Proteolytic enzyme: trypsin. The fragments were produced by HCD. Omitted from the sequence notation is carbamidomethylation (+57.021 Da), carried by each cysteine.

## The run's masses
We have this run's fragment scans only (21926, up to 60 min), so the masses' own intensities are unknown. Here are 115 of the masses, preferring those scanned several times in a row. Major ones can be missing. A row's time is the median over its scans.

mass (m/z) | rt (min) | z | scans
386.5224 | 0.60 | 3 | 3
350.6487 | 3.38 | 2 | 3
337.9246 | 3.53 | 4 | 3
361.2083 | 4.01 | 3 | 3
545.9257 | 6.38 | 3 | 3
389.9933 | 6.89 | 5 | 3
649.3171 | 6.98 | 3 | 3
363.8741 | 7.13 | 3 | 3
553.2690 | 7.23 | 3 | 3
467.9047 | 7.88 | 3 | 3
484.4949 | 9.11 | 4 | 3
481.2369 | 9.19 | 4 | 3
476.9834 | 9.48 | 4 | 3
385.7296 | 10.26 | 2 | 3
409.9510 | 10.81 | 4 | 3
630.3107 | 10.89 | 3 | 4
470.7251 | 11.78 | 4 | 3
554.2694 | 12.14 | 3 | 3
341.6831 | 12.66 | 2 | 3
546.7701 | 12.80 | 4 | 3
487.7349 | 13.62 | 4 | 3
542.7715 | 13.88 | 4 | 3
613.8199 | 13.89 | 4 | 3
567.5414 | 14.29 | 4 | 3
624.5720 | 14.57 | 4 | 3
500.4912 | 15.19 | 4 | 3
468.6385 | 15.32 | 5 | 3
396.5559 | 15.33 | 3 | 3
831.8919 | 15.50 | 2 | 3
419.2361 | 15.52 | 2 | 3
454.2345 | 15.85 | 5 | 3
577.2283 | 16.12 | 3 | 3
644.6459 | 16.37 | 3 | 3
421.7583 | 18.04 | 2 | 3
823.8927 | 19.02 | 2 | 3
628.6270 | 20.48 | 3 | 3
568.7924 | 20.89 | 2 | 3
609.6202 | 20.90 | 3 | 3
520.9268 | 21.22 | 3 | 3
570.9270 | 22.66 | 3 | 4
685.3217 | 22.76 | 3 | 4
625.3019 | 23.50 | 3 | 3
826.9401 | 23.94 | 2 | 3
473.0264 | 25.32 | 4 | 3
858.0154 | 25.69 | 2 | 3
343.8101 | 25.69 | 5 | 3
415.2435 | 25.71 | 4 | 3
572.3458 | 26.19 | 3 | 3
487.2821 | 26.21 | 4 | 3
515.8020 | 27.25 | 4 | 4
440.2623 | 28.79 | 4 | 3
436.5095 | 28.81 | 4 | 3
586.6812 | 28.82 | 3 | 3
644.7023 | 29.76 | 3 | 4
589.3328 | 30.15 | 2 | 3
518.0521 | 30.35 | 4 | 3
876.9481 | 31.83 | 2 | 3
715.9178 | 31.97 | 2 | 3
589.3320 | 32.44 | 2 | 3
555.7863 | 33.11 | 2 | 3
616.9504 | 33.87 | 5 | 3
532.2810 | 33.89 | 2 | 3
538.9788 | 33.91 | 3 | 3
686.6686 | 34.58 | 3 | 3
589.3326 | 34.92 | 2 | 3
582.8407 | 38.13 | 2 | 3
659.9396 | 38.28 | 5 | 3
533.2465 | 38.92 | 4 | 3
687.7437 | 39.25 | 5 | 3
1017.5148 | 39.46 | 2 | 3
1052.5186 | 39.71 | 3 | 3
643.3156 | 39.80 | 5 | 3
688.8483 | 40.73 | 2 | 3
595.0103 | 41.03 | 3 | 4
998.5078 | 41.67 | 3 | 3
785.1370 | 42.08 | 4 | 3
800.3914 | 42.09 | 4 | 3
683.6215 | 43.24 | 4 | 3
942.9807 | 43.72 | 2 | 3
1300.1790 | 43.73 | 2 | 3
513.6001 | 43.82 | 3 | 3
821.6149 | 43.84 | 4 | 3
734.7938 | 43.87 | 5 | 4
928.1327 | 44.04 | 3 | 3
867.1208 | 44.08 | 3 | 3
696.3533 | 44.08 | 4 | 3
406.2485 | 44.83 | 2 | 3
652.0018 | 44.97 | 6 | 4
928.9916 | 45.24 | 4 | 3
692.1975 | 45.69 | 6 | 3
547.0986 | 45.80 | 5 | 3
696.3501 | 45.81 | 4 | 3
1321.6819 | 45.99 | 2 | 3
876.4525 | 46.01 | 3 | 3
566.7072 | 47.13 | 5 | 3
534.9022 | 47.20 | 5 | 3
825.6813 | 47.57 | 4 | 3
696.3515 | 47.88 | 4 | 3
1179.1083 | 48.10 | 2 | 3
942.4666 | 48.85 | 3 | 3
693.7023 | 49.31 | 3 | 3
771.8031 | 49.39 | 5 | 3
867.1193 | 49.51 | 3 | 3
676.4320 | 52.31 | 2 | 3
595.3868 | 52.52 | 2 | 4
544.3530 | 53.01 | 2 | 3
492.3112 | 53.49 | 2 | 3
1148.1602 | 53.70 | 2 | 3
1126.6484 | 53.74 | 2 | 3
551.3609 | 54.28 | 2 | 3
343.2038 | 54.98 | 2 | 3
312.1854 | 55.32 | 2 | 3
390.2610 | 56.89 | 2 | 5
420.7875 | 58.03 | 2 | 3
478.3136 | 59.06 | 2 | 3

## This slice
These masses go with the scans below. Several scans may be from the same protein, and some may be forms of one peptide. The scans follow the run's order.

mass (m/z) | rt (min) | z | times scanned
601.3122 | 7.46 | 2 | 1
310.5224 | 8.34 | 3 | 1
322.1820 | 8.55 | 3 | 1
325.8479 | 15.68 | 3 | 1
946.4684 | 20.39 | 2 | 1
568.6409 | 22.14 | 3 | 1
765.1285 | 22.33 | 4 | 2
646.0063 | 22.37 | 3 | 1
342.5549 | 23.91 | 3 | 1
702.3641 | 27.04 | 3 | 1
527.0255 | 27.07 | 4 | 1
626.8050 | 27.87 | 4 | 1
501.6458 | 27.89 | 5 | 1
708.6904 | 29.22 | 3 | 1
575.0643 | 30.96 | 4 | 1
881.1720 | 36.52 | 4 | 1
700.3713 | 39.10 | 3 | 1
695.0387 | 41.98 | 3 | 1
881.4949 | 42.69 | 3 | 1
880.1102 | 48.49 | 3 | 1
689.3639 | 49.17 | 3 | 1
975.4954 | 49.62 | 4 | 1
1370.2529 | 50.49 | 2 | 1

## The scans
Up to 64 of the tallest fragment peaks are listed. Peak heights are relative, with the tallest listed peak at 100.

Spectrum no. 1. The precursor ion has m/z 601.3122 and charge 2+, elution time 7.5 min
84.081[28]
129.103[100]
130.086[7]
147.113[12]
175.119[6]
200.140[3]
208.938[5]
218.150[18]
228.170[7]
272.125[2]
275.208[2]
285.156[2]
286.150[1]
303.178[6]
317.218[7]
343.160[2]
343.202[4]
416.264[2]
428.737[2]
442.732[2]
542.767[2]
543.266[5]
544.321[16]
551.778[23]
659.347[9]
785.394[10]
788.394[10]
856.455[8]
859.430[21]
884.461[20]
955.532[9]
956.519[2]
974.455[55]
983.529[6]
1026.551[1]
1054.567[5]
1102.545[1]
Fragment ions: imm K-NH3 (84.081), y1 (175.119), b2 (228.170), y3-NH3 (286.150), y3 (303.178), b3 (343.202), y4 (416.264), y10-H2O 2+ (542.767), y10-NH3 2+ (543.266), y5 (544.321), y10 2+ (551.778), y6 (659.347), y7 (788.394), y8 (859.430), y9 (974.455), y10 (1102.545)
First choice: VKDAEDQLGAR
Posterior probability: 99%
Alternative assignments: none close

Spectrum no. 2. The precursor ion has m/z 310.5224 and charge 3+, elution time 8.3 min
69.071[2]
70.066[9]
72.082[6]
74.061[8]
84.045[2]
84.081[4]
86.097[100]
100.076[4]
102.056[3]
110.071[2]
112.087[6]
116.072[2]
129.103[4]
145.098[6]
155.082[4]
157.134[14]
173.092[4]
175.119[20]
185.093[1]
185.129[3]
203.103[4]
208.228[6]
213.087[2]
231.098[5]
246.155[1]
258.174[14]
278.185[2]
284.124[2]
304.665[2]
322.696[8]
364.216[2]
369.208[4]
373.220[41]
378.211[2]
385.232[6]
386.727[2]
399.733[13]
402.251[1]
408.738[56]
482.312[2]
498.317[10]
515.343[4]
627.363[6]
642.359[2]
Fragment ions: imm T (74.061), imm E-H2O (84.045), imm L/I (86.097), imm E (102.056), imm R-NH3 (112.087), AT-CO internal (145.098), AT-H2O internal (155.082), a2 (157.134), AT internal (173.092), y1 (175.119), b2 (185.129), TE-CO internal (203.103), TE-H2O internal (213.087), TE internal (231.098), y4 2+ (258.174), y5 2+ (322.696), y6-H2O 2+ (364.216), y6 2+ (373.220), y3-NH3 (385.232), y7-H2O 2+ (399.733), y7 2+ (408.738), y4-NH3 (498.317), y4 (515.343), y5-NH3 (627.363)
First choice: LATELARR
Posterior probability: 99%
Alternative assignments: none close

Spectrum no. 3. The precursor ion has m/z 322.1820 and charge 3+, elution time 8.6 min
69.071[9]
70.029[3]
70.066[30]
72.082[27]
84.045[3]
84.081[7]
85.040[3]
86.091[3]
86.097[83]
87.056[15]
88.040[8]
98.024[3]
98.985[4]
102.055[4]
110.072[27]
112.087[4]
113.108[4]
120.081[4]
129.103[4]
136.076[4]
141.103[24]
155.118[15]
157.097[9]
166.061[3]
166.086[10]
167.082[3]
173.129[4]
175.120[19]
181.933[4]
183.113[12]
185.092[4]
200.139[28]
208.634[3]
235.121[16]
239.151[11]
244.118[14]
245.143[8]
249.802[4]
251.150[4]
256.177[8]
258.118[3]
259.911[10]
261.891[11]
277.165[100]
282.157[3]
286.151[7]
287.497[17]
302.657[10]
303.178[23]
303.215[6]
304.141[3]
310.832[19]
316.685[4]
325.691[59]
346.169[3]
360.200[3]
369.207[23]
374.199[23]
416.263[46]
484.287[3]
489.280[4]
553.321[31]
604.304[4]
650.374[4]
Fragment ions: imm P (70.066), imm Q-NH3 (84.045), imm L/I (86.097), a1 (87.056), imm H (110.072), imm R-NH3 (112.087), SP-CO internal (157.097), SP-H2O internal (167.082), y1 (175.120), SP internal (185.092), a2 (200.139), y3 2+ (208.634), PH internal (235.121), HL internal (251.150), y4 2+ (277.165), y2-NH3 (286.151), y2 (303.178), y5 2+ (325.691), y6-H2O 2+ (360.200), y6 2+ (369.207), y3 (416.263), y4 (553.321), y5 (650.374)
First choice: NISPHLQR
Posterior probability: 99%
Alternative assignments: none close

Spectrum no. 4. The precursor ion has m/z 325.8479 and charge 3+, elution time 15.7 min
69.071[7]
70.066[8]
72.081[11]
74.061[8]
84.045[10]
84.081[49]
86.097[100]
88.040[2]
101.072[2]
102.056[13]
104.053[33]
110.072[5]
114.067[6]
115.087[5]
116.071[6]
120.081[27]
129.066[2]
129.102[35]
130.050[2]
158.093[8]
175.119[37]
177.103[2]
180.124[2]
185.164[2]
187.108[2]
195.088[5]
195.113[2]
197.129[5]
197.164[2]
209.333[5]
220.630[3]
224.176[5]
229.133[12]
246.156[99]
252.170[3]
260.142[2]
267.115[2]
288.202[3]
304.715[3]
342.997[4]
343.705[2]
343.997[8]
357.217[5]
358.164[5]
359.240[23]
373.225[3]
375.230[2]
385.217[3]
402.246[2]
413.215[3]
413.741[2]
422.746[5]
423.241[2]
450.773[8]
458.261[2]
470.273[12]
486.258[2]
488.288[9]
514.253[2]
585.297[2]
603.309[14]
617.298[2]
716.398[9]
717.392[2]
Fragment ions: imm E-H2O (84.045), imm K-NH3 (84.081), imm L/I (86.097), imm D (88.040), imm E (102.056), imm M (104.053), y1-NH3 (158.093), y1 (175.119), y3 2+ (180.124), y2-NH3 (229.133), y2 (246.156), b2 (260.142), LDE internal (358.164), y3 (359.240), b3 (373.225), y7-H2O 2+ (413.741), y7 2+ (422.746), y4-H2O (470.273), KLDE internal (486.258), y4 (488.288), y5-H2O (585.297), y5 (603.309), b5 (617.298), y6 (716.398)
First choice: MKLDEIAR
Posterior probability: 99%
Alternative assignments: none close

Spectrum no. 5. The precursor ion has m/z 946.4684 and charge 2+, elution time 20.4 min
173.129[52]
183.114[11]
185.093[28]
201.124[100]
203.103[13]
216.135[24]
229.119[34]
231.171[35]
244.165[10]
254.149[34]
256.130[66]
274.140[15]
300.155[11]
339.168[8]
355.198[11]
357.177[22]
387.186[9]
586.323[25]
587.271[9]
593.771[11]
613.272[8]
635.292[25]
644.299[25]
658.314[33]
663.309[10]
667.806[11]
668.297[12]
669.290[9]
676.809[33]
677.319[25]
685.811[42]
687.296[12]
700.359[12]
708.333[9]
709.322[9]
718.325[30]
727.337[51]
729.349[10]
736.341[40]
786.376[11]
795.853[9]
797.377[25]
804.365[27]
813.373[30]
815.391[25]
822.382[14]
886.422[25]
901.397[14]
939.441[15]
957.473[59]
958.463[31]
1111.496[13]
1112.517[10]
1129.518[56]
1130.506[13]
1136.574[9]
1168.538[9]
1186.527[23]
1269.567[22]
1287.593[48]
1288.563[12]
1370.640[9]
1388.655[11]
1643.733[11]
Fragment ions: TT-H2O internal (185.093), a2 (201.124), TT internal (203.103), SK internal (216.135), b2 (229.119), y2 (231.171), TTA-H2O internal (256.130), TTA internal (274.140), b3 (300.155), b4 (387.186), b6 (586.323), b13 2+ (593.771), b14-H2O 2+ (635.292), b14 2+ (644.299), b15-H2O 2+ (685.811), b7 (700.359), b16-H2O 2+ (736.341), b8-H2O (797.377), b8 (815.391), b18-H2O 2+ (822.382), b9 (886.422), b10-H2O (939.441), b10 (957.473), b12-H2O (1111.496), b12 (1129.518), b13-H2O (1168.538), b13 (1186.527), b14-H2O (1269.567), b14 (1287.593), b15-H2O (1370.640), b15 (1388.655), b18-H2O (1643.733)
First choice: EVASKANDAAGDGTTTATVL
Posterior probability: 99%
Alternative assignments: none close

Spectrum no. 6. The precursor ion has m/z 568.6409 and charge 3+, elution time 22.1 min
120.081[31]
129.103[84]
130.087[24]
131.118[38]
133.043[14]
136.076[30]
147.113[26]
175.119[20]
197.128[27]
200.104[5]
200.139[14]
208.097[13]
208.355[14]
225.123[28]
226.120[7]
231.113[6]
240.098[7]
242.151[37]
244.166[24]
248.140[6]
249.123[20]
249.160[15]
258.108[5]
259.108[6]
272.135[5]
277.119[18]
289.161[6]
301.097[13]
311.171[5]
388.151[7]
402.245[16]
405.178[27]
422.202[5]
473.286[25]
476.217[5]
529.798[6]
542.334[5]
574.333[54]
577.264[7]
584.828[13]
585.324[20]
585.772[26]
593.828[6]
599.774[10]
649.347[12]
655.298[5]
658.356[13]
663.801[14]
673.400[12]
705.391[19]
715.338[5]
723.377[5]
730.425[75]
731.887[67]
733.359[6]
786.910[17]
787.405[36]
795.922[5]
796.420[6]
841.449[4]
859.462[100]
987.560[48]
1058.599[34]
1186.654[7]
Fragment ions: imm F (120.081), y1 (175.119), QA internal (200.104), AK internal (200.139), b2-NH3 (225.123), EQ-H2O internal (240.098), b2 (242.151), FE-CO internal (249.123), EQ internal (258.108), FE-H2O internal (259.108), y2-NH3 (272.135), FE internal (277.119), y2 (289.161), y3 (402.245), QFE internal (405.178), y4 (473.286), FEQA internal (476.217), y10 2+ (529.798), y5 (574.333), y11-H2O 2+ (584.828), y11-NH3 2+ (585.324), y11 2+ (593.828), y12-H2O 2+ (649.347), y12 2+ (658.356), y6 (673.400), y13-NH3 2+ (723.377), y7 (730.425), y13 2+ (731.887), y14-H2O 2+ (786.910), y14-NH3 2+ (787.405), y14 2+ (795.922), y14 2+ iso1 (796.420), y8-H2O (841.449), y8 (859.462), y9 (987.560), y10 (1058.599), y11 (1186.654)
First choice: IQFEQAKEGVTALNR
Posterior probability: 99%
Alternative assignments: none close

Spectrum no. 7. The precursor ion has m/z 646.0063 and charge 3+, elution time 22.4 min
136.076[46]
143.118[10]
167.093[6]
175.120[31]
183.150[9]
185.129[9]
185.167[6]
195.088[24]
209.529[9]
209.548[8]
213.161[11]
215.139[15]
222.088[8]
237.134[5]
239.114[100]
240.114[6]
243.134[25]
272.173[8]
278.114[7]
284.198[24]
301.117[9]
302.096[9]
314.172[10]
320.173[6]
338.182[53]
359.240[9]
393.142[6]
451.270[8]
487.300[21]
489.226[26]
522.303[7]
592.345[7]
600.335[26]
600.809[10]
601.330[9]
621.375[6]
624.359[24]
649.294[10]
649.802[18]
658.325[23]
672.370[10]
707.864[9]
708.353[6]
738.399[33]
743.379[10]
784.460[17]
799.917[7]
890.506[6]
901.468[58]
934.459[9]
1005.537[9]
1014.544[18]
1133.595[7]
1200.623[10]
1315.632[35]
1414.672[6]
Fragment ions: imm Y (136.076), y1 (175.120), LA internal (185.129), VL-CO internal (185.167), VL internal (213.161), EI-CO internal (215.139), HV internal (237.134), b2 (239.114), EI internal (243.134), YN internal (278.114), VLA internal (284.198), b3-H2O (320.173), b3 (338.182), y3 (359.240), b4 (451.270), y4 (487.300), b5 (522.303), y10 2+ (600.809), b6 (621.375), y5 (624.359), y11-NH3 2+ (649.802), y11 2+ (658.325), y12 2+ (707.864), y6 (738.399), y13 2+ (743.379), y14 2+ (799.917), y7 (901.468), y8 (1014.544), y10 (1200.623), y11 (1315.632)
First choice: THVLAVN[+0.9840]GEIYNHQALR
Posterior probability: 99%
Alternative assignments: none close

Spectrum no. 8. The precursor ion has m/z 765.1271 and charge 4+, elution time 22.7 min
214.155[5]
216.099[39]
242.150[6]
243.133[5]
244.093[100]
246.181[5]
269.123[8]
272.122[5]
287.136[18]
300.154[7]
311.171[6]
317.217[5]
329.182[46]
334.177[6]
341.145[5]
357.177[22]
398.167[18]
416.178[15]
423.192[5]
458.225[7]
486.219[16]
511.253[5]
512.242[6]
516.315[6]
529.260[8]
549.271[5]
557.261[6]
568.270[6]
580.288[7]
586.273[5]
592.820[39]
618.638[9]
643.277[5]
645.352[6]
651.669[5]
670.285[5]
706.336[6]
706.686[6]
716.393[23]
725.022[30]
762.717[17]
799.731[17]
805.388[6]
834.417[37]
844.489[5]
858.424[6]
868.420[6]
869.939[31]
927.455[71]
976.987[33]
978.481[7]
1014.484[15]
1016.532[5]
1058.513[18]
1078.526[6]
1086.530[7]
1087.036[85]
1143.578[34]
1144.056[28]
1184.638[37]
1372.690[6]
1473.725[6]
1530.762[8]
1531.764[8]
Fragment ions: QI-CO internal (214.155), a3 (216.099), QI internal (242.150), IE internal (243.133), b3 (244.093), y2 (246.181), ASQ-H2O internal (269.123), AEA internal (272.122), ASQ internal (287.136), GIE internal (300.154), y3 (317.217), a4 (329.182), IGY internal (334.177), PAGD internal (341.145), b4 (357.177), EASQ internal (416.178), a5 (458.225), b5 (486.219), y5 (516.315), a6 (529.260), b6 (557.261), y18 3+ (580.288), y12 2+ (592.820), y19 3+ (618.638), y6 (645.352), y20 3+ (651.669), y7 (716.393), y22 3+ (725.022), y23 3+ (762.717), y24 3+ (805.388), y17 2+ (834.417), y8 (844.489), b9-NH3 (868.420), y18 2+ (869.939), y19 2+ (927.455), y20 2+ (976.987), y10 (1016.532), y21 2+ (1058.513), y22-NH3 2+ (1078.526), y22 2+ (1087.036), y23 2+ (1143.578), y12 (1184.638), y14 (1372.690), y15 (1473.725), y16 (1530.762), y16 iso1 (1531.764)
First choice: DAGIEASQIGYVN[+0.9840]AHGTSTPAGDKAEAQAVK
Posterior probability: 98%
Alternative assignments: none close

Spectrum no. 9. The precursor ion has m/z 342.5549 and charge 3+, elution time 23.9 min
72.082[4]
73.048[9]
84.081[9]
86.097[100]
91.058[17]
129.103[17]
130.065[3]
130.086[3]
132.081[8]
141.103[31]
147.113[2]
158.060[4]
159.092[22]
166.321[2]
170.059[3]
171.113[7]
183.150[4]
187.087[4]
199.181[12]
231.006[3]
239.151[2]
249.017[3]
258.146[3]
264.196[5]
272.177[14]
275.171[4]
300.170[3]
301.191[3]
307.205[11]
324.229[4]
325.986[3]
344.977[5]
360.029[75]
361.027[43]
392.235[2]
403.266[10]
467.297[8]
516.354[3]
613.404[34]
Fragment ions: imm K-NH3 (84.081), imm L/I (86.097), y1-H2O (129.103), y1-NH3 (130.086), y1 (147.113), imm W (159.092), a2 (199.181), y2-NH3 (258.146), LW-CO internal (272.177), y2 (275.171), LW internal (300.170), y5 2+ (307.205), y3 (403.266), PIKQ internal (467.297), y4 (516.354), y5 (613.404)
First choice: LLWPIKQK
Posterior probability: 99%
Alternative assignments: none close

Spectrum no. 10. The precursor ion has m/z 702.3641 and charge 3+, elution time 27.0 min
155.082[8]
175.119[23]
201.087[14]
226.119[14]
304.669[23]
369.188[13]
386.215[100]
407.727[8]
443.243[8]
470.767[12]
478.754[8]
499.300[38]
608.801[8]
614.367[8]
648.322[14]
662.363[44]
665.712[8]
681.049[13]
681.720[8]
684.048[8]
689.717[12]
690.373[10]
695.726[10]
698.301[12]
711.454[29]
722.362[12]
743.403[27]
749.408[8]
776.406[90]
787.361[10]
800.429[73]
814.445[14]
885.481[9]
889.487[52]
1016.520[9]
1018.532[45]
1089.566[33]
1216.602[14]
Fragment ions: y1 (175.119), EA internal (201.087), b3-H2O (369.188), y3 (386.215), b7 2+ (407.727), b8 2+ (443.243), y4 (499.300), b11 2+ (608.801), b5 (614.367), y5 (662.363), b13 2+ (722.362), b6 (743.403), y6 (776.406), b7 (814.445), b8 (885.481), y7 (889.487), b9 (1016.520), y8 (1018.532), y9 (1089.566), b11 (1216.602)
First choice: TREKVEAAMAELNYIPNR
Posterior probability: 99%
Alternative assignments: none close

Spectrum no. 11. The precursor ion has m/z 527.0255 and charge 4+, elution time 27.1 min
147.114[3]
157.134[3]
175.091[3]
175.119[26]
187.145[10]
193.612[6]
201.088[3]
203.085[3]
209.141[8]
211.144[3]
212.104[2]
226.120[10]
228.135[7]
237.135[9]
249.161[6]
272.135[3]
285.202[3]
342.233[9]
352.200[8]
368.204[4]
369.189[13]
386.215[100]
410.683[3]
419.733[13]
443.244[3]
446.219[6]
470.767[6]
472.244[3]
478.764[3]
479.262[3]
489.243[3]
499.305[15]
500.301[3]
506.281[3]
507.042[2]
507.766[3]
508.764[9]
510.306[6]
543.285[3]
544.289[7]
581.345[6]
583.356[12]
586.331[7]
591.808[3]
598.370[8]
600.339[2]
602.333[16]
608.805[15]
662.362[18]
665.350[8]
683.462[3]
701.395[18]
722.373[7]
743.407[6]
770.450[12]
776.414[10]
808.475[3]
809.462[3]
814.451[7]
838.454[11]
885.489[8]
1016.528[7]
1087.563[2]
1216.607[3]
The same neutral mass as scan 10, in a different charge state and at about the same time. The peaks in common include that scan's b11, b11 2+, b13 2+, y1, y3, y4, y5 and y6.
Fragment ions: AM-CO internal (175.091), y1 (175.119), y3 2+ (193.612), EA internal (201.088), AM internal (203.085), IP internal (211.144), PN internal (212.104), LN internal (228.135), y2-NH3 (272.135), y3-H2O (368.204), b3-H2O (369.189), y3 (386.215), b8 2+ (443.244), y4 (499.305), b9 2+ (508.764), b10 2+ (544.289), b11 2+ (608.805), y5 (662.362), b12 2+ (665.350), b13 2+ (722.373), b6 (743.407), y6 (776.414), b7 (814.451), b8 (885.489), b9 (1016.528), b10 (1087.563), b11 (1216.607)
First choice: TREKVEAAMAELNYIPNR
Posterior probability: 99%
Alternative assignments: none close

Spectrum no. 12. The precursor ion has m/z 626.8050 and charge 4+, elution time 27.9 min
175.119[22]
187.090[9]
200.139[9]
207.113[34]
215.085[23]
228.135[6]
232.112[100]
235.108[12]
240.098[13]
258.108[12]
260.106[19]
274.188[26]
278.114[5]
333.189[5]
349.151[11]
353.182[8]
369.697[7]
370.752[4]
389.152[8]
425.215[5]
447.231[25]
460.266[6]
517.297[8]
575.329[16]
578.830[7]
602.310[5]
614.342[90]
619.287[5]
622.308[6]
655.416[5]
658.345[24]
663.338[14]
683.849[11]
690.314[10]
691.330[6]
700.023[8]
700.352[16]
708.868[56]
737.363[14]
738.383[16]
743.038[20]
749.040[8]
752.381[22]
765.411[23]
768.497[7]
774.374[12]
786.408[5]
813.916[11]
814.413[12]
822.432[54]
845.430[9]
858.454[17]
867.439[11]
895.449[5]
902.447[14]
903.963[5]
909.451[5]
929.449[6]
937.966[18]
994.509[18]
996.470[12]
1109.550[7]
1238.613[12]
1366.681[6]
Fragment ions: y1 (175.119), a2 (232.112), b2 (260.106), y3 (333.189), y6 2+ (369.697), b3 (389.152), y7-H2O 2+ (425.215), y4 (447.231), y5 (575.329), parent-H2O 4+ (622.308), y16 3+ (663.338), y11 2+ (683.849), y6 (738.383), y18 3+ (749.040), y12 2+ (752.381), y13 2+ (845.430), y7 (867.439), y14 2+ (902.447), y15-NH3 2+ (929.449), y15 2+ (937.966), y16 2+ (994.509), y8 (996.470), y9 (1109.550), y10 (1238.613), y11 (1366.681)
First choice: CVEQLANWHKELEEYKNASR
Posterior probability: 99%
Alternative assignments: none close

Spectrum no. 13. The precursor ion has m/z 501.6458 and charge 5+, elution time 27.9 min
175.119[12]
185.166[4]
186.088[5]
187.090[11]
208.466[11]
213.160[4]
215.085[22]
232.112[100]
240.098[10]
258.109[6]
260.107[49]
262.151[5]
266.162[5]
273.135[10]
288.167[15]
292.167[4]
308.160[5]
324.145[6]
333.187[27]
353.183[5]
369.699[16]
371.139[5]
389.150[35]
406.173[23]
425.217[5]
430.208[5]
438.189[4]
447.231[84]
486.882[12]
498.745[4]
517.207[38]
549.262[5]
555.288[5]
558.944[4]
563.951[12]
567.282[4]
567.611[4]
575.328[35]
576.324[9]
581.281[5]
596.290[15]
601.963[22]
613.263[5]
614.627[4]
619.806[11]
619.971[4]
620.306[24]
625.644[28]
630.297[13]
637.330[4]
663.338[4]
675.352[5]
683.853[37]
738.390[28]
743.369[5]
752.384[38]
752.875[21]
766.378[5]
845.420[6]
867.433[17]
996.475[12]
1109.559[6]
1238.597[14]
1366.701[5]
The same neutral mass as scan 12, in a different charge state and at about the same time. Recurring here: that scan's y8, y9, y10, y11, y11 2+, y12 2+, y13 2+ and y16 3+.
Fragment ions: y1 (175.119), AN internal (186.088), a2 (232.112), EQ-H2O internal (240.098), EQ internal (258.109), b2 (260.107), y2 (262.151), HK internal (266.162), y5 2+ (288.167), YK internal (292.167), WH internal (324.145), y3 (333.187), y6 2+ (369.699), b3-H2O (371.139), b3 (389.150), y7-H2O 2+ (425.217), y4-NH3 (430.208), NWH internal (438.189), y4 (447.231), y8 2+ (498.745), b4 (517.207), y9 2+ (555.288), y13 3+ (563.951), y5 (575.328), WHKE internal (581.281), y14 3+ (601.963), b5-NH3 (613.263), y10 2+ (619.806), y15 3+ (625.644), b5 (630.297), y16 3+ (663.338), y11 2+ (683.853), y6 (738.390), y12 2+ (752.384), y13 2+ (845.420), y7 (867.433), y8 (996.475), y9 (1109.559), y10 (1238.597), y11 (1366.701)
First choice: CVEQLANWHKELEEYKNASR
Posterior probability: 99%
Alternative assignments: none close

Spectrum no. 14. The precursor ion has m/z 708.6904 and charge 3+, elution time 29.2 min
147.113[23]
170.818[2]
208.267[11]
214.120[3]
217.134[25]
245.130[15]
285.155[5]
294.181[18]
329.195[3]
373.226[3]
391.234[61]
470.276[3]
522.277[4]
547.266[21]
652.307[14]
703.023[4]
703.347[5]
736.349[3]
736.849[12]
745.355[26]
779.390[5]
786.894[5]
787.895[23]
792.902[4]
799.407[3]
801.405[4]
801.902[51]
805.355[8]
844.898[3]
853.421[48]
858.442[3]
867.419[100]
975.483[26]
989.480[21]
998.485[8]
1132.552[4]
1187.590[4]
Fragment ions: y1 (147.113), PF-CO internal (217.134), PF internal (245.130), y2 (294.181), y3-H2O (373.226), y3 (391.234), y4 (522.277), b4 (547.266), b10 2+ (652.307), parent-NH3 3+ (703.023), b12-H2O 2+ (736.349), b12-NH3 2+ (736.849), b12 2+ (745.355), b13-H2O 2+ (792.902), b13 2+ (801.902), b6 (805.355), b14 2+ (867.419), y16-H2O 2+ (975.483), b16 2+ (989.480)
First choice: RFQDEEVQRDVSIMPFK
Posterior probability: 99%
Alternative assignments: none close

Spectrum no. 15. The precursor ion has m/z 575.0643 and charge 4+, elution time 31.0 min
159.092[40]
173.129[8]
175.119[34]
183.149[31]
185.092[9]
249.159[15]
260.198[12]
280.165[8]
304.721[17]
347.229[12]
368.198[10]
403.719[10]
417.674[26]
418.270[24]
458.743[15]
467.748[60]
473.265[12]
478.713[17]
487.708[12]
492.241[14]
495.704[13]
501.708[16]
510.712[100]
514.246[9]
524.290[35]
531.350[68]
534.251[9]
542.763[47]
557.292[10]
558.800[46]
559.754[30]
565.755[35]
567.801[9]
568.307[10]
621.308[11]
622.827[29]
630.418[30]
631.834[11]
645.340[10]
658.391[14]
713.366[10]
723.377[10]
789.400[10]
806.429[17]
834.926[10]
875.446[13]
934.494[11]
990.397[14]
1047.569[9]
Fragment ions: y2 (260.198), y3 (347.229), b7 2+ (368.198), b8 2+ (403.719), y4 (418.270), b9-H2O 2+ (458.743), b9 2+ (467.748), b10 2+ (524.290), y5 (531.350), b11-H2O 2+ (558.800), b11 2+ (567.801), b11 2+ iso1 (568.307), b12-H2O 2+ (622.827), y6 (630.418), b12 2+ (631.834), b13 2+ (713.366), b8-NH3 (789.400), b8 (806.429), b16-NH3 2+ (875.446), b9 (934.494), b10 (1047.569)
First choice: EALRGHAAQLSQYNQVLASLK
Posterior probability: 99%
Alternative assignments: none close

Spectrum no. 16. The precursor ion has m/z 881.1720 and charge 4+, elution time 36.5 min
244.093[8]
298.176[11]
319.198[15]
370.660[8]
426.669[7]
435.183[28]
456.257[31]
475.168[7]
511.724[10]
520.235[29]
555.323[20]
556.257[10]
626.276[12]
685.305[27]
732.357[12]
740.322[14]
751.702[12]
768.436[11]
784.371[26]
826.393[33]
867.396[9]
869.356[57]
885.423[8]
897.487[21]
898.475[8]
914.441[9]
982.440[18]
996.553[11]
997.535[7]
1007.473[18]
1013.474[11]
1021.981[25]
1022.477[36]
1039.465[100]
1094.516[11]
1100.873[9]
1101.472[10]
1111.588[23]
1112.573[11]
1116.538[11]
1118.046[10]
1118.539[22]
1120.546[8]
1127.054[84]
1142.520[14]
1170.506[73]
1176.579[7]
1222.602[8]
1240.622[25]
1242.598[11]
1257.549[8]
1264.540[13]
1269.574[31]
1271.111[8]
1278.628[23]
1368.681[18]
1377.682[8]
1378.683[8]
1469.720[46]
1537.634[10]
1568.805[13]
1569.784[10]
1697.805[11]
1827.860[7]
Fragment ions: NE internal (244.093), PIS internal (298.176), y3 (319.198), b6 2+ (370.660), b7-NH3 2+ (426.669), b7 2+ (435.183), y4 (456.257), SEEE internal (475.168), b9-NH3 2+ (511.724), b9 2+ (520.235), y5 (555.323), b5 (626.276), PISEEE internal (685.305), b6 (740.322), y20 3+ (751.702), y7 (768.436), b7 (869.356), y8 (897.487), b8 (982.440), y9 (996.553), y18-NH3 2+ (1013.474), y18 2+ (1021.981), y18 2+ iso1 (1022.477), b9 (1039.465), y10 (1111.588), y20-H2O 2+ (1118.046), y20-NH3 2+ (1118.539), y20 2+ (1127.054), b10 (1170.506), y21 2+ (1176.579), y11-H2O (1222.602), y11 (1240.622), b11 (1269.574), y12 (1368.681), y13 (1469.720), y14 (1568.805)
First choice: HISCQNEIGMVPISEEEVTQEDVENVVHTAK
Posterior probability: 99%
Alternative assignments: none close

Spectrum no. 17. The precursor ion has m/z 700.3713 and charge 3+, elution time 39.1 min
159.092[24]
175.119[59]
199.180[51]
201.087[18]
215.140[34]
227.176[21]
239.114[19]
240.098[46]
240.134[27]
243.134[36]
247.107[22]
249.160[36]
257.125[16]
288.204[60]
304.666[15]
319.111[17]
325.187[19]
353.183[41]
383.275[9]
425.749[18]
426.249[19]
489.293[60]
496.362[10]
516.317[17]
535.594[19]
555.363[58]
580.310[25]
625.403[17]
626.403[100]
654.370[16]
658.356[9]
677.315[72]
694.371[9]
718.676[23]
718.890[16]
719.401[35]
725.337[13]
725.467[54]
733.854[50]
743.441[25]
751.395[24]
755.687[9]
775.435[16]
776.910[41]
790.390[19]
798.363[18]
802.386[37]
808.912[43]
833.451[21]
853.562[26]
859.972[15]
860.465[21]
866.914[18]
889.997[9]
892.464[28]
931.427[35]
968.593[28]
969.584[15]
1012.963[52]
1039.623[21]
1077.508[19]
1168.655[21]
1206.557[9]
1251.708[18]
Fragment ions: imm W (159.092), y1 (175.119), b2-H2O (239.114), b2-NH3 (240.098), b2 (257.125), y2 (288.204), VAGP internal (325.187), b3-NH3 (353.183), y3-H2O (383.275), y5 (555.363), b5-H2O (580.310), y6 (626.403), y12 2+ (658.356), parent-H2O 3+ (694.371), y13-CH4SO 2+ (719.401), y7 (725.467), y13 2+ (751.395), y14-CH4SO 2+ (776.910), y14 2+ (808.912), y8 (853.562), b7 (931.427), y9 (968.593), y10 (1039.623), y11 (1168.655), y12-CH4SO (1251.708)
First choice: QQLIDWM[+15.9949]EADKVAGPLLR
Posterior probability: 99%
Alternative assignments: none close

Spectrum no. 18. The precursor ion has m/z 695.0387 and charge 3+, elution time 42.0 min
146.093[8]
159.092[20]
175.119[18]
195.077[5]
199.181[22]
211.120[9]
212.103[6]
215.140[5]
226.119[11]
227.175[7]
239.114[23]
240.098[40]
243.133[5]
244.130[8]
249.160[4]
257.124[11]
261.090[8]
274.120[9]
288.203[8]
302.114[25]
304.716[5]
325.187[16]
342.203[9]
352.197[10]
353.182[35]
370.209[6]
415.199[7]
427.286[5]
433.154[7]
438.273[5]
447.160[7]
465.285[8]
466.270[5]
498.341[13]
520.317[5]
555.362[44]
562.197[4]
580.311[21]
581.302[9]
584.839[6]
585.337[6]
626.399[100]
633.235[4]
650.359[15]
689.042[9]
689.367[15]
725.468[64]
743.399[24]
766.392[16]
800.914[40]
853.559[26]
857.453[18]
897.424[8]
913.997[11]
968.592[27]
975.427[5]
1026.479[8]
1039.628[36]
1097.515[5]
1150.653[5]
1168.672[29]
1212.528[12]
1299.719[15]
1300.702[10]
Compared with scan 17, this peptide measures about 16.00 Da lighter. The peaks in common include that scan's y2, y5, y6, y7, y8, y9, y10 and y11. Shifted by that mass, divided by the ion's charge: scan 17's y12 2+ to 650.359, y13 2+ to 743.399, y14 2+ to 800.914.
Fragment ions: imm W (159.092), y1 (175.119), LI-CO internal (199.181), AGP internal (226.119), LI internal (227.175), b2-H2O (239.114), b2-NH3 (240.098), DK internal (244.130), b2 (257.124), ME internal (261.090), DW-CO internal (274.120), y2 (288.203), DW internal (302.114), VAGP internal (325.187), LID internal (342.203), b3-H2O (352.197), b3-NH3 (353.182), b3 (370.209), IDW internal (415.199), y8 2+ (427.286), DWM internal (433.154), b4-H2O (465.285), b4-NH3 (466.270), y4 (498.341), y10 2+ (520.317), y5 (555.362), DWME internal (562.197), b5-H2O (580.311), y11 2+ (584.839), y11 2+ iso1 (585.337), y6 (626.399), y12 2+ (650.359), parent-H2O 3+ (689.042), parent-NH3 3+ (689.367), y7 (725.468), y13 2+ (743.399), b6-H2O (766.392), y14 2+ (800.914), y8 (853.559), y15 2+ (857.453), b7-H2O (897.424), y16 2+ (913.997), y9 (968.592), b8-H2O (1026.479), y10 (1039.628), b9-H2O (1097.515), y11-H2O (1150.653), y11 (1168.672), b10-H2O (1212.528), y12 (1299.719)
First choice: QQLIDWMEADKVAGPLLR
Posterior probability: 99%
Alternative assignments: none close

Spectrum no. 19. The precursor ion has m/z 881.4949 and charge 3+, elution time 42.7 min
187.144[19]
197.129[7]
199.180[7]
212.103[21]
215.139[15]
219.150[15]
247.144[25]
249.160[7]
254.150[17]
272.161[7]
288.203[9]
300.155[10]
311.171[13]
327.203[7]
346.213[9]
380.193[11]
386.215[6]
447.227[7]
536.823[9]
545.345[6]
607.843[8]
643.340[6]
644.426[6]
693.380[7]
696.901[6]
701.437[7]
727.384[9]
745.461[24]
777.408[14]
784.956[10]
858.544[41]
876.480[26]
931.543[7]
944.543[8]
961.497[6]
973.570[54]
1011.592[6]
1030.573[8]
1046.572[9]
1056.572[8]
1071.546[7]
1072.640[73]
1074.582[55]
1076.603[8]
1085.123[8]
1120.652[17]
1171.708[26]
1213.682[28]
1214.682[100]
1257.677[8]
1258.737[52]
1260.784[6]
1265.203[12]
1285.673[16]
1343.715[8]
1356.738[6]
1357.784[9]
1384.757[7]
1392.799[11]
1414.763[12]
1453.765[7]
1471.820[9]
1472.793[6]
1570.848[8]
Fragment ions: a2 (187.144), b2-H2O (197.129), PN internal (212.103), b2 (215.139), b3-H2O (254.150), b3 (272.161), PNV internal (311.171), y9 2+ (536.823), y4 (545.345), b12 2+ (643.340), b14-H2O 2+ (727.384), y6 (745.461), b7 (777.408), y14 2+ (784.956), y7 (858.544), b8 (876.480), y8 (973.570), y18 2+ (1011.592), b10-H2O (1056.572), y9 (1072.640), b10 (1074.582), y19-NH3 2+ (1076.603), y19 2+ (1085.123), y20 2+ (1120.652), y10 (1171.708), y22 2+ (1214.682), a12 (1257.677), y11 (1258.737), y23 2+ (1265.203), b12 (1285.673), b13 (1384.757), b14-H2O (1453.765), b15 (1570.848)
First choice: LTGMAFRVPTPNVSVVDLTVRLEK
Posterior probability: 99%
Alternative assignments: none close

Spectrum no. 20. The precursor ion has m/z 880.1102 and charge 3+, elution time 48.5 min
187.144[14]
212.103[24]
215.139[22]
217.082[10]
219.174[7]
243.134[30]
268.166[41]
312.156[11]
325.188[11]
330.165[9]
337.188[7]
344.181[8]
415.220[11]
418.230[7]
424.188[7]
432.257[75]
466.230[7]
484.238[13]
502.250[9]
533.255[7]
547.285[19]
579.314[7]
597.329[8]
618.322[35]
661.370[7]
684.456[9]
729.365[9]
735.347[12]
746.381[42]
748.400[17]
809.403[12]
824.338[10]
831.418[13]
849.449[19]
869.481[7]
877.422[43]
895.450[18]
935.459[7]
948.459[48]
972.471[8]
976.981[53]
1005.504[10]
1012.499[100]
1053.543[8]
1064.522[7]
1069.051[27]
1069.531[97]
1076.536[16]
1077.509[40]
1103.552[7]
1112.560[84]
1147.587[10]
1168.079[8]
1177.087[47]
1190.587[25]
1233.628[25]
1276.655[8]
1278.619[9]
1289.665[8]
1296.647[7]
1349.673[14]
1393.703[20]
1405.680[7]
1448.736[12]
Fragment ions: TL-CO internal (187.144), TL internal (215.139), ES internal (217.082), LE internal (243.134), b3-H2O (268.166), LES-H2O internal (312.156), LES internal (330.165), TLE internal (344.181), b4 (415.220), y4 (432.257), b5-H2O (484.238), b5 (502.250), y5 (547.285), b6-H2O (597.329), y6 (618.322), y7 (746.381), y15 2+ (831.418), y8 (877.422), y16 2+ (895.450), y9 (948.459), y17 2+ (976.981), y18 2+ (1012.499), y19 2+ (1069.051), y10 (1077.509), y20-H2O 2+ (1103.552), y20 2+ (1112.560), y21-H2O 2+ (1168.079), y21 2+ (1177.087), y11 (1190.587), y22 2+ (1233.628), y12 (1289.665), b12 (1349.673), b13 (1448.736)
First choice: ATLESIAYQTRDVLEAMQADSGIR
Posterior probability: 99%
Alternative assignments: none close

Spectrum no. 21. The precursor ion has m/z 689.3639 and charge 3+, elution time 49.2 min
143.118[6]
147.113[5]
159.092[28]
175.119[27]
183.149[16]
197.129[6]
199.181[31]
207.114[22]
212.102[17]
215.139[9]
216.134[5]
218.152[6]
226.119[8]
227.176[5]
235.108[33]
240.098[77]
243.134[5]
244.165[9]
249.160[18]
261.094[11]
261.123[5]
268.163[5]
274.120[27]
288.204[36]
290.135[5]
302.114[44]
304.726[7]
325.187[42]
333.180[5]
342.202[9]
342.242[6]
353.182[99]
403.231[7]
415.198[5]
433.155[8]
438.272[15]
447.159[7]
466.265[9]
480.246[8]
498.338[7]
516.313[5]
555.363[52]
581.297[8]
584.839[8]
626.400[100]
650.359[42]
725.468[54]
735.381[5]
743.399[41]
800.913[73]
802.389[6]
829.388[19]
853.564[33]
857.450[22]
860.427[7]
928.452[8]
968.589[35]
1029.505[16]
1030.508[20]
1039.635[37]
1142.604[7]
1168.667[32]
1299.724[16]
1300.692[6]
Compared with scan 18, the neutral mass is about 17.02 Da lighter. Recurring here: scan 18's y9, y10, y11, y11 2+, y12 2+, y13 2+, y14 2+ and y15 2+. Moved by the same mass: that scan's b2 to 240.098, b3 to 353.182.
Fragment ions: imm W (159.092), y1 (175.119), LI-CO internal (199.181), a2 (212.102), AGP internal (226.119), LI internal (227.176), b2 (240.098), DW-CO internal (274.120), y2 (288.204), DW internal (302.114), a3 (325.187), LID internal (342.202), b3 (353.182), IDW internal (415.198), DWM internal (433.155), a4 (438.272), b4 (466.265), y4 (498.338), y5 (555.363), b5 (581.297), y11 2+ (584.839), y6 (626.400), y12 2+ (650.359), y7 (725.468), y13 2+ (743.399), y14 2+ (800.913), y8 (853.564), y15 2+ (857.450), y9 (968.589), y10 (1039.635), y11 (1168.667)
First choice: [-17.0265]-QQLIDWMEADKVAGPLLR
Posterior probability: 99%
Alternative assignments: none close

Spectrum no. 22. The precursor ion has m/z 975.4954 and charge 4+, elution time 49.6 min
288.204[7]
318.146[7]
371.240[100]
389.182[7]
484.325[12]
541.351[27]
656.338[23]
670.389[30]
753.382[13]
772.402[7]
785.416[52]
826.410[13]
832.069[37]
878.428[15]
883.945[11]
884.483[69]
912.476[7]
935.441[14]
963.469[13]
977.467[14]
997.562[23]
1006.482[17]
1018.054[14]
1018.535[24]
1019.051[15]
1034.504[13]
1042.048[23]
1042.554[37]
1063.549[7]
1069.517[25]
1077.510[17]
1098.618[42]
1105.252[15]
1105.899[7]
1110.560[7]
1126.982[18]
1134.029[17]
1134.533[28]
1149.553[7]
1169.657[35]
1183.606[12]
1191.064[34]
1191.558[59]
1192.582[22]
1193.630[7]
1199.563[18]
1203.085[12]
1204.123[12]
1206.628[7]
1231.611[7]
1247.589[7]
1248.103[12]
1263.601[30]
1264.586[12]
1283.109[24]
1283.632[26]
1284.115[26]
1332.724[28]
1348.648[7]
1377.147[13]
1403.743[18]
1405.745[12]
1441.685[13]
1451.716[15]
Fragment ions: y3 (371.240), y4 (484.325), y5 (541.351), y6 (670.389), y7 (785.416), b15 2+ (826.410), b23 3+ (832.069), b16 2+ (883.945), y8 (884.483), b8 (935.441), y9 (997.562), b9 (1006.482), b20 2+ (1069.517), b10 (1077.510), y10 (1098.618), b21 2+ (1134.029), b11 (1134.533), y11 (1169.657), b22 2+ (1191.064), b22 2+ iso1 (1191.558), b23 2+ (1247.589), b12 (1263.601), b24 2+ (1283.109), y12 (1332.724), y13 (1403.743), b27-H2O 2+ (1441.685)
First choice: IYGDRQAMAAGEKLFDWGGAENLAYATLVDEGIPVR at M+2
Posterior probability: 90%
Alternative assignments: none close

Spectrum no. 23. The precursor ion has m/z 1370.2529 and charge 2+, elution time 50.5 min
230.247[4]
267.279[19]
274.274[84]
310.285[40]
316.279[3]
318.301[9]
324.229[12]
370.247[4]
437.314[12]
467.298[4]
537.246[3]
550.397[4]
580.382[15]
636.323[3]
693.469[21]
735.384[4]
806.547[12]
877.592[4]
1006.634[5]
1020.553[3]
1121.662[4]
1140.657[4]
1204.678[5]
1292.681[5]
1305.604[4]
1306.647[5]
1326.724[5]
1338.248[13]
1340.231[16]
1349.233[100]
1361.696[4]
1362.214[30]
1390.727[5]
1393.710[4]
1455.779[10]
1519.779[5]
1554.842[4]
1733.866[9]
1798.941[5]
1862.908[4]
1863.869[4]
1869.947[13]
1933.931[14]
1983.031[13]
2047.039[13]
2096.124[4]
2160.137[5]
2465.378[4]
Fragment ions: PLL internal (324.229), PLLI internal (437.314), b5 (467.298), y4 (537.246), PLLII internal (550.397), b6 (580.382), y5 (636.323), b7 (693.469), y6 (735.384), b8 (806.547), b9 (877.592), b10 (1006.634), y9 (1020.553), b11 (1121.662), y11 (1204.678), parent-CH4SO 2+ (1338.248), y13 (1390.727), y14-CH4SO (1455.779), y14 (1519.779), y15-CH4SO (1554.842), y16 (1733.866), y17 (1862.908), y18-CH4SO (1869.947), y18 (1933.931), y19-CH4SO (1983.031), y19 (2047.039), y20-CH4SO (2096.124), y20 (2160.137), y23-H2O (2465.378)
First choice: AGKPLLIIAEDVEGEALATLVVNTM[+15.9949]R
Posterior probability: 99%
Alternative assignments: none close

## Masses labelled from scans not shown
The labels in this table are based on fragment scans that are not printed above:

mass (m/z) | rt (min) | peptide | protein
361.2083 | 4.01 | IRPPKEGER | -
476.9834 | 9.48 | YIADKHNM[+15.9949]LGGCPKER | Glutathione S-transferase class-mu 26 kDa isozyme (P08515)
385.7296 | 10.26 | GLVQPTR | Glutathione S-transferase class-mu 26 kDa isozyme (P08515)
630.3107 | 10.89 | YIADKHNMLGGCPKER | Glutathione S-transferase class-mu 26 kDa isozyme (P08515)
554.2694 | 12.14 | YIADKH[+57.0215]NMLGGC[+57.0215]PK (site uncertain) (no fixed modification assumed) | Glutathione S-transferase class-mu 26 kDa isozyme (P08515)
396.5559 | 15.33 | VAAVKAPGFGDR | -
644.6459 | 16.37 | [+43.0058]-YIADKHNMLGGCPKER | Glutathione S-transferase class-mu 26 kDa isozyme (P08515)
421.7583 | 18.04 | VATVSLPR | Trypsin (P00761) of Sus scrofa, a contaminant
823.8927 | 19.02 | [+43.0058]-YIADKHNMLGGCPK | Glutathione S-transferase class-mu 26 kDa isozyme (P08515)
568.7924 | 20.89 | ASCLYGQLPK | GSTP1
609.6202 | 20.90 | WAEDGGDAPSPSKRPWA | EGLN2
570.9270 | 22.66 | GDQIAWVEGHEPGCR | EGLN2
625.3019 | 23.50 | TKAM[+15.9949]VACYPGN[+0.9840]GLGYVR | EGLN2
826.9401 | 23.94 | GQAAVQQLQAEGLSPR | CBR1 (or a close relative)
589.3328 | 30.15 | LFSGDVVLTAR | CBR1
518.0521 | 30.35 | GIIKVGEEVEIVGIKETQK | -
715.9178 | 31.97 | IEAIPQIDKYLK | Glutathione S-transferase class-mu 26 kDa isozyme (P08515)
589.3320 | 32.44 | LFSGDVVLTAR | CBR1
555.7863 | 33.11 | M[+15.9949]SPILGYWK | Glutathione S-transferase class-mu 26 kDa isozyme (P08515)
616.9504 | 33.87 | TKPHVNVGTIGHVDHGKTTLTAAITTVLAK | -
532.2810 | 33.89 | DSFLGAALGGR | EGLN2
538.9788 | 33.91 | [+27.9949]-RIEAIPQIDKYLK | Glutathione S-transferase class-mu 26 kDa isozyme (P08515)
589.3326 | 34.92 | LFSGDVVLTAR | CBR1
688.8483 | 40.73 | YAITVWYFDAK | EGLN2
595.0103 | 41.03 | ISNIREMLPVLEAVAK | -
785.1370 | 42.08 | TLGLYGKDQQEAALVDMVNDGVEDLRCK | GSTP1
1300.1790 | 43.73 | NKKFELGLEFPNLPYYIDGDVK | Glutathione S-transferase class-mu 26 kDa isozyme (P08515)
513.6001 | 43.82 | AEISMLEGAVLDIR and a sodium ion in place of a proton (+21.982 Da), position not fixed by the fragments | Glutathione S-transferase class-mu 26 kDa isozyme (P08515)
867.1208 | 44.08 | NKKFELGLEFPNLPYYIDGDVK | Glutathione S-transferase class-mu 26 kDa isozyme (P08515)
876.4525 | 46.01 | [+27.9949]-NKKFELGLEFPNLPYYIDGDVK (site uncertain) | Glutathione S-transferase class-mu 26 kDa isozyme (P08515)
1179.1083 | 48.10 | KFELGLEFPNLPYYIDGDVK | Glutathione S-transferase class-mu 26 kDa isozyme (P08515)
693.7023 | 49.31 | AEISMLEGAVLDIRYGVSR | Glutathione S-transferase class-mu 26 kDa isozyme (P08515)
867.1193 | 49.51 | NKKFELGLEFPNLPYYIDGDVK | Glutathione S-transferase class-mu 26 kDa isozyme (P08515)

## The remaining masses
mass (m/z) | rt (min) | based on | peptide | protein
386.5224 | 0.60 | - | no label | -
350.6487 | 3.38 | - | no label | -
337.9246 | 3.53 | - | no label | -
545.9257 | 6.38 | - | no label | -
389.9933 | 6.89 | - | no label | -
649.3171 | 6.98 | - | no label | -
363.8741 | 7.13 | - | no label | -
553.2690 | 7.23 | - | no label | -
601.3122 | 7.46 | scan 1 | VKDAEDQLGAR | -
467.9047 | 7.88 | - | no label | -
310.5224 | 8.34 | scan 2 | LATELARR | -
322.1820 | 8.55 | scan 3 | NISPHLQR | -
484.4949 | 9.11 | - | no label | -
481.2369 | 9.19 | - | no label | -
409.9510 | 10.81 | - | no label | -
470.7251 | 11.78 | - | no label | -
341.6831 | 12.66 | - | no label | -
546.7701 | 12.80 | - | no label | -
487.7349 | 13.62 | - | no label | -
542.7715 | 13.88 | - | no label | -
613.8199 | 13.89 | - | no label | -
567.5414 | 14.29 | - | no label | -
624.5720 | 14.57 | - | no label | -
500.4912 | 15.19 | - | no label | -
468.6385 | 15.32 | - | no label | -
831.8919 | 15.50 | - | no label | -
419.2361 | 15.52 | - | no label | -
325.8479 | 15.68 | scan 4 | MKLDEIAR | -
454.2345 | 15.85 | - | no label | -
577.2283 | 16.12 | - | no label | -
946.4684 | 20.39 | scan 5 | EVASKANDAAGDGTTTATVL | -
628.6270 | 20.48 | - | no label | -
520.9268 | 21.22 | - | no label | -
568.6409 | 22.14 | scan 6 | IQFEQAKEGVTALNR | -
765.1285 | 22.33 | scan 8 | DAGIEASQIGYVN[+0.9840]AHGTSTPAGDKAEAQAVK | -
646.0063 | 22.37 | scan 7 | THVLAVN[+0.9840]GEIYNHQALR | -
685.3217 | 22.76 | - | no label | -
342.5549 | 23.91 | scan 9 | LLWPIKQK | -
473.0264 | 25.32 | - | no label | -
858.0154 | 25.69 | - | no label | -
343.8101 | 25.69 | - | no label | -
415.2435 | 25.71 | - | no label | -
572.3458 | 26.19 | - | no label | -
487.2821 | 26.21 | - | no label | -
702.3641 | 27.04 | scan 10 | TREKVEAAMAELNYIPNR | -
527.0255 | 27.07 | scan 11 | TREKVEAAMAELNYIPNR | -
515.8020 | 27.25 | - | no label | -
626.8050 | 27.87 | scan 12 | CVEQLANWHKELEEYKNASR | -
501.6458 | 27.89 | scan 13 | CVEQLANWHKELEEYKNASR | -
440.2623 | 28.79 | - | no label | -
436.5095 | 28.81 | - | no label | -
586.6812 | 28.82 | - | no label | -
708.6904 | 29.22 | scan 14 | RFQDEEVQRDVSIMPFK | -
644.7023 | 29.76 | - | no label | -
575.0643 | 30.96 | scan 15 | EALRGHAAQLSQYNQVLASLK | -
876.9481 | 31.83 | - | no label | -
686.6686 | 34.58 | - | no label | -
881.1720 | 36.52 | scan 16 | HISCQNEIGMVPISEEEVTQEDVENVVHTAK | -
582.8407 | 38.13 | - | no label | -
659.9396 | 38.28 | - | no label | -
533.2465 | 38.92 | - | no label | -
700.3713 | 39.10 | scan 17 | QQLIDWM[+15.9949]EADKVAGPLLR | -
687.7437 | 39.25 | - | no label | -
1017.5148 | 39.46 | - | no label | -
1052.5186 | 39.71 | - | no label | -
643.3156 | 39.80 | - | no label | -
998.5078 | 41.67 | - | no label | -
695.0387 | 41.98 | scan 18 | QQLIDWMEADKVAGPLLR | -
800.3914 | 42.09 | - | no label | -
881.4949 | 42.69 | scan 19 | LTGMAFRVPTPNVSVVDLTVRLEK | -
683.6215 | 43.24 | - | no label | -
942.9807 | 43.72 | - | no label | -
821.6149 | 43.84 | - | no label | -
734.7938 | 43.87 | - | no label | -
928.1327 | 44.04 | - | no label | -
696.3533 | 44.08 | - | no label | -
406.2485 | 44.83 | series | likely an ethoxylated polymer, in a series with steps of C2H4O | -
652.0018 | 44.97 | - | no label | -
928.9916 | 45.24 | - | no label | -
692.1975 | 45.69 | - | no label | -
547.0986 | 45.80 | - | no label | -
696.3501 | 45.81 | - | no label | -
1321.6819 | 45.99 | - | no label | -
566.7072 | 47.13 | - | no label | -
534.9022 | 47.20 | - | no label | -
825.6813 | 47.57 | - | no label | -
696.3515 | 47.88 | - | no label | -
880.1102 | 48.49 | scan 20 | ATLESIAYQTRDVLEAMQADSGIR | -
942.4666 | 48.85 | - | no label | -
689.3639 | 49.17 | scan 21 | [-17.0265]-QQLIDWMEADKVAGPLLR | -
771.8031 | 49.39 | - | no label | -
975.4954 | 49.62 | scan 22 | IYGDRQAMAAGEKLFDWGGAENLAYATLVDEGIPVR at M+2 | -
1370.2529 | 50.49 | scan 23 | AGKPLLIIAEDVEGEALATLVVNTM[+15.9949]R | -
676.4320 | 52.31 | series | likely an ethoxylated polymer, in a series with steps of C2H4O | -
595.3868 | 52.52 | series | likely an ethoxylated polymer, in a series with steps of C2H4O | -
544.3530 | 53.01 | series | likely an ethoxylated polymer, in a series with steps of C2H4O | -
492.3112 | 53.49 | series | likely an ethoxylated polymer, in a series with steps of C2H4O | -
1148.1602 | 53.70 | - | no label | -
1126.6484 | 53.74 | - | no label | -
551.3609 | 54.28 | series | likely an ethoxylated polymer, in a series with steps of C2H4O | -
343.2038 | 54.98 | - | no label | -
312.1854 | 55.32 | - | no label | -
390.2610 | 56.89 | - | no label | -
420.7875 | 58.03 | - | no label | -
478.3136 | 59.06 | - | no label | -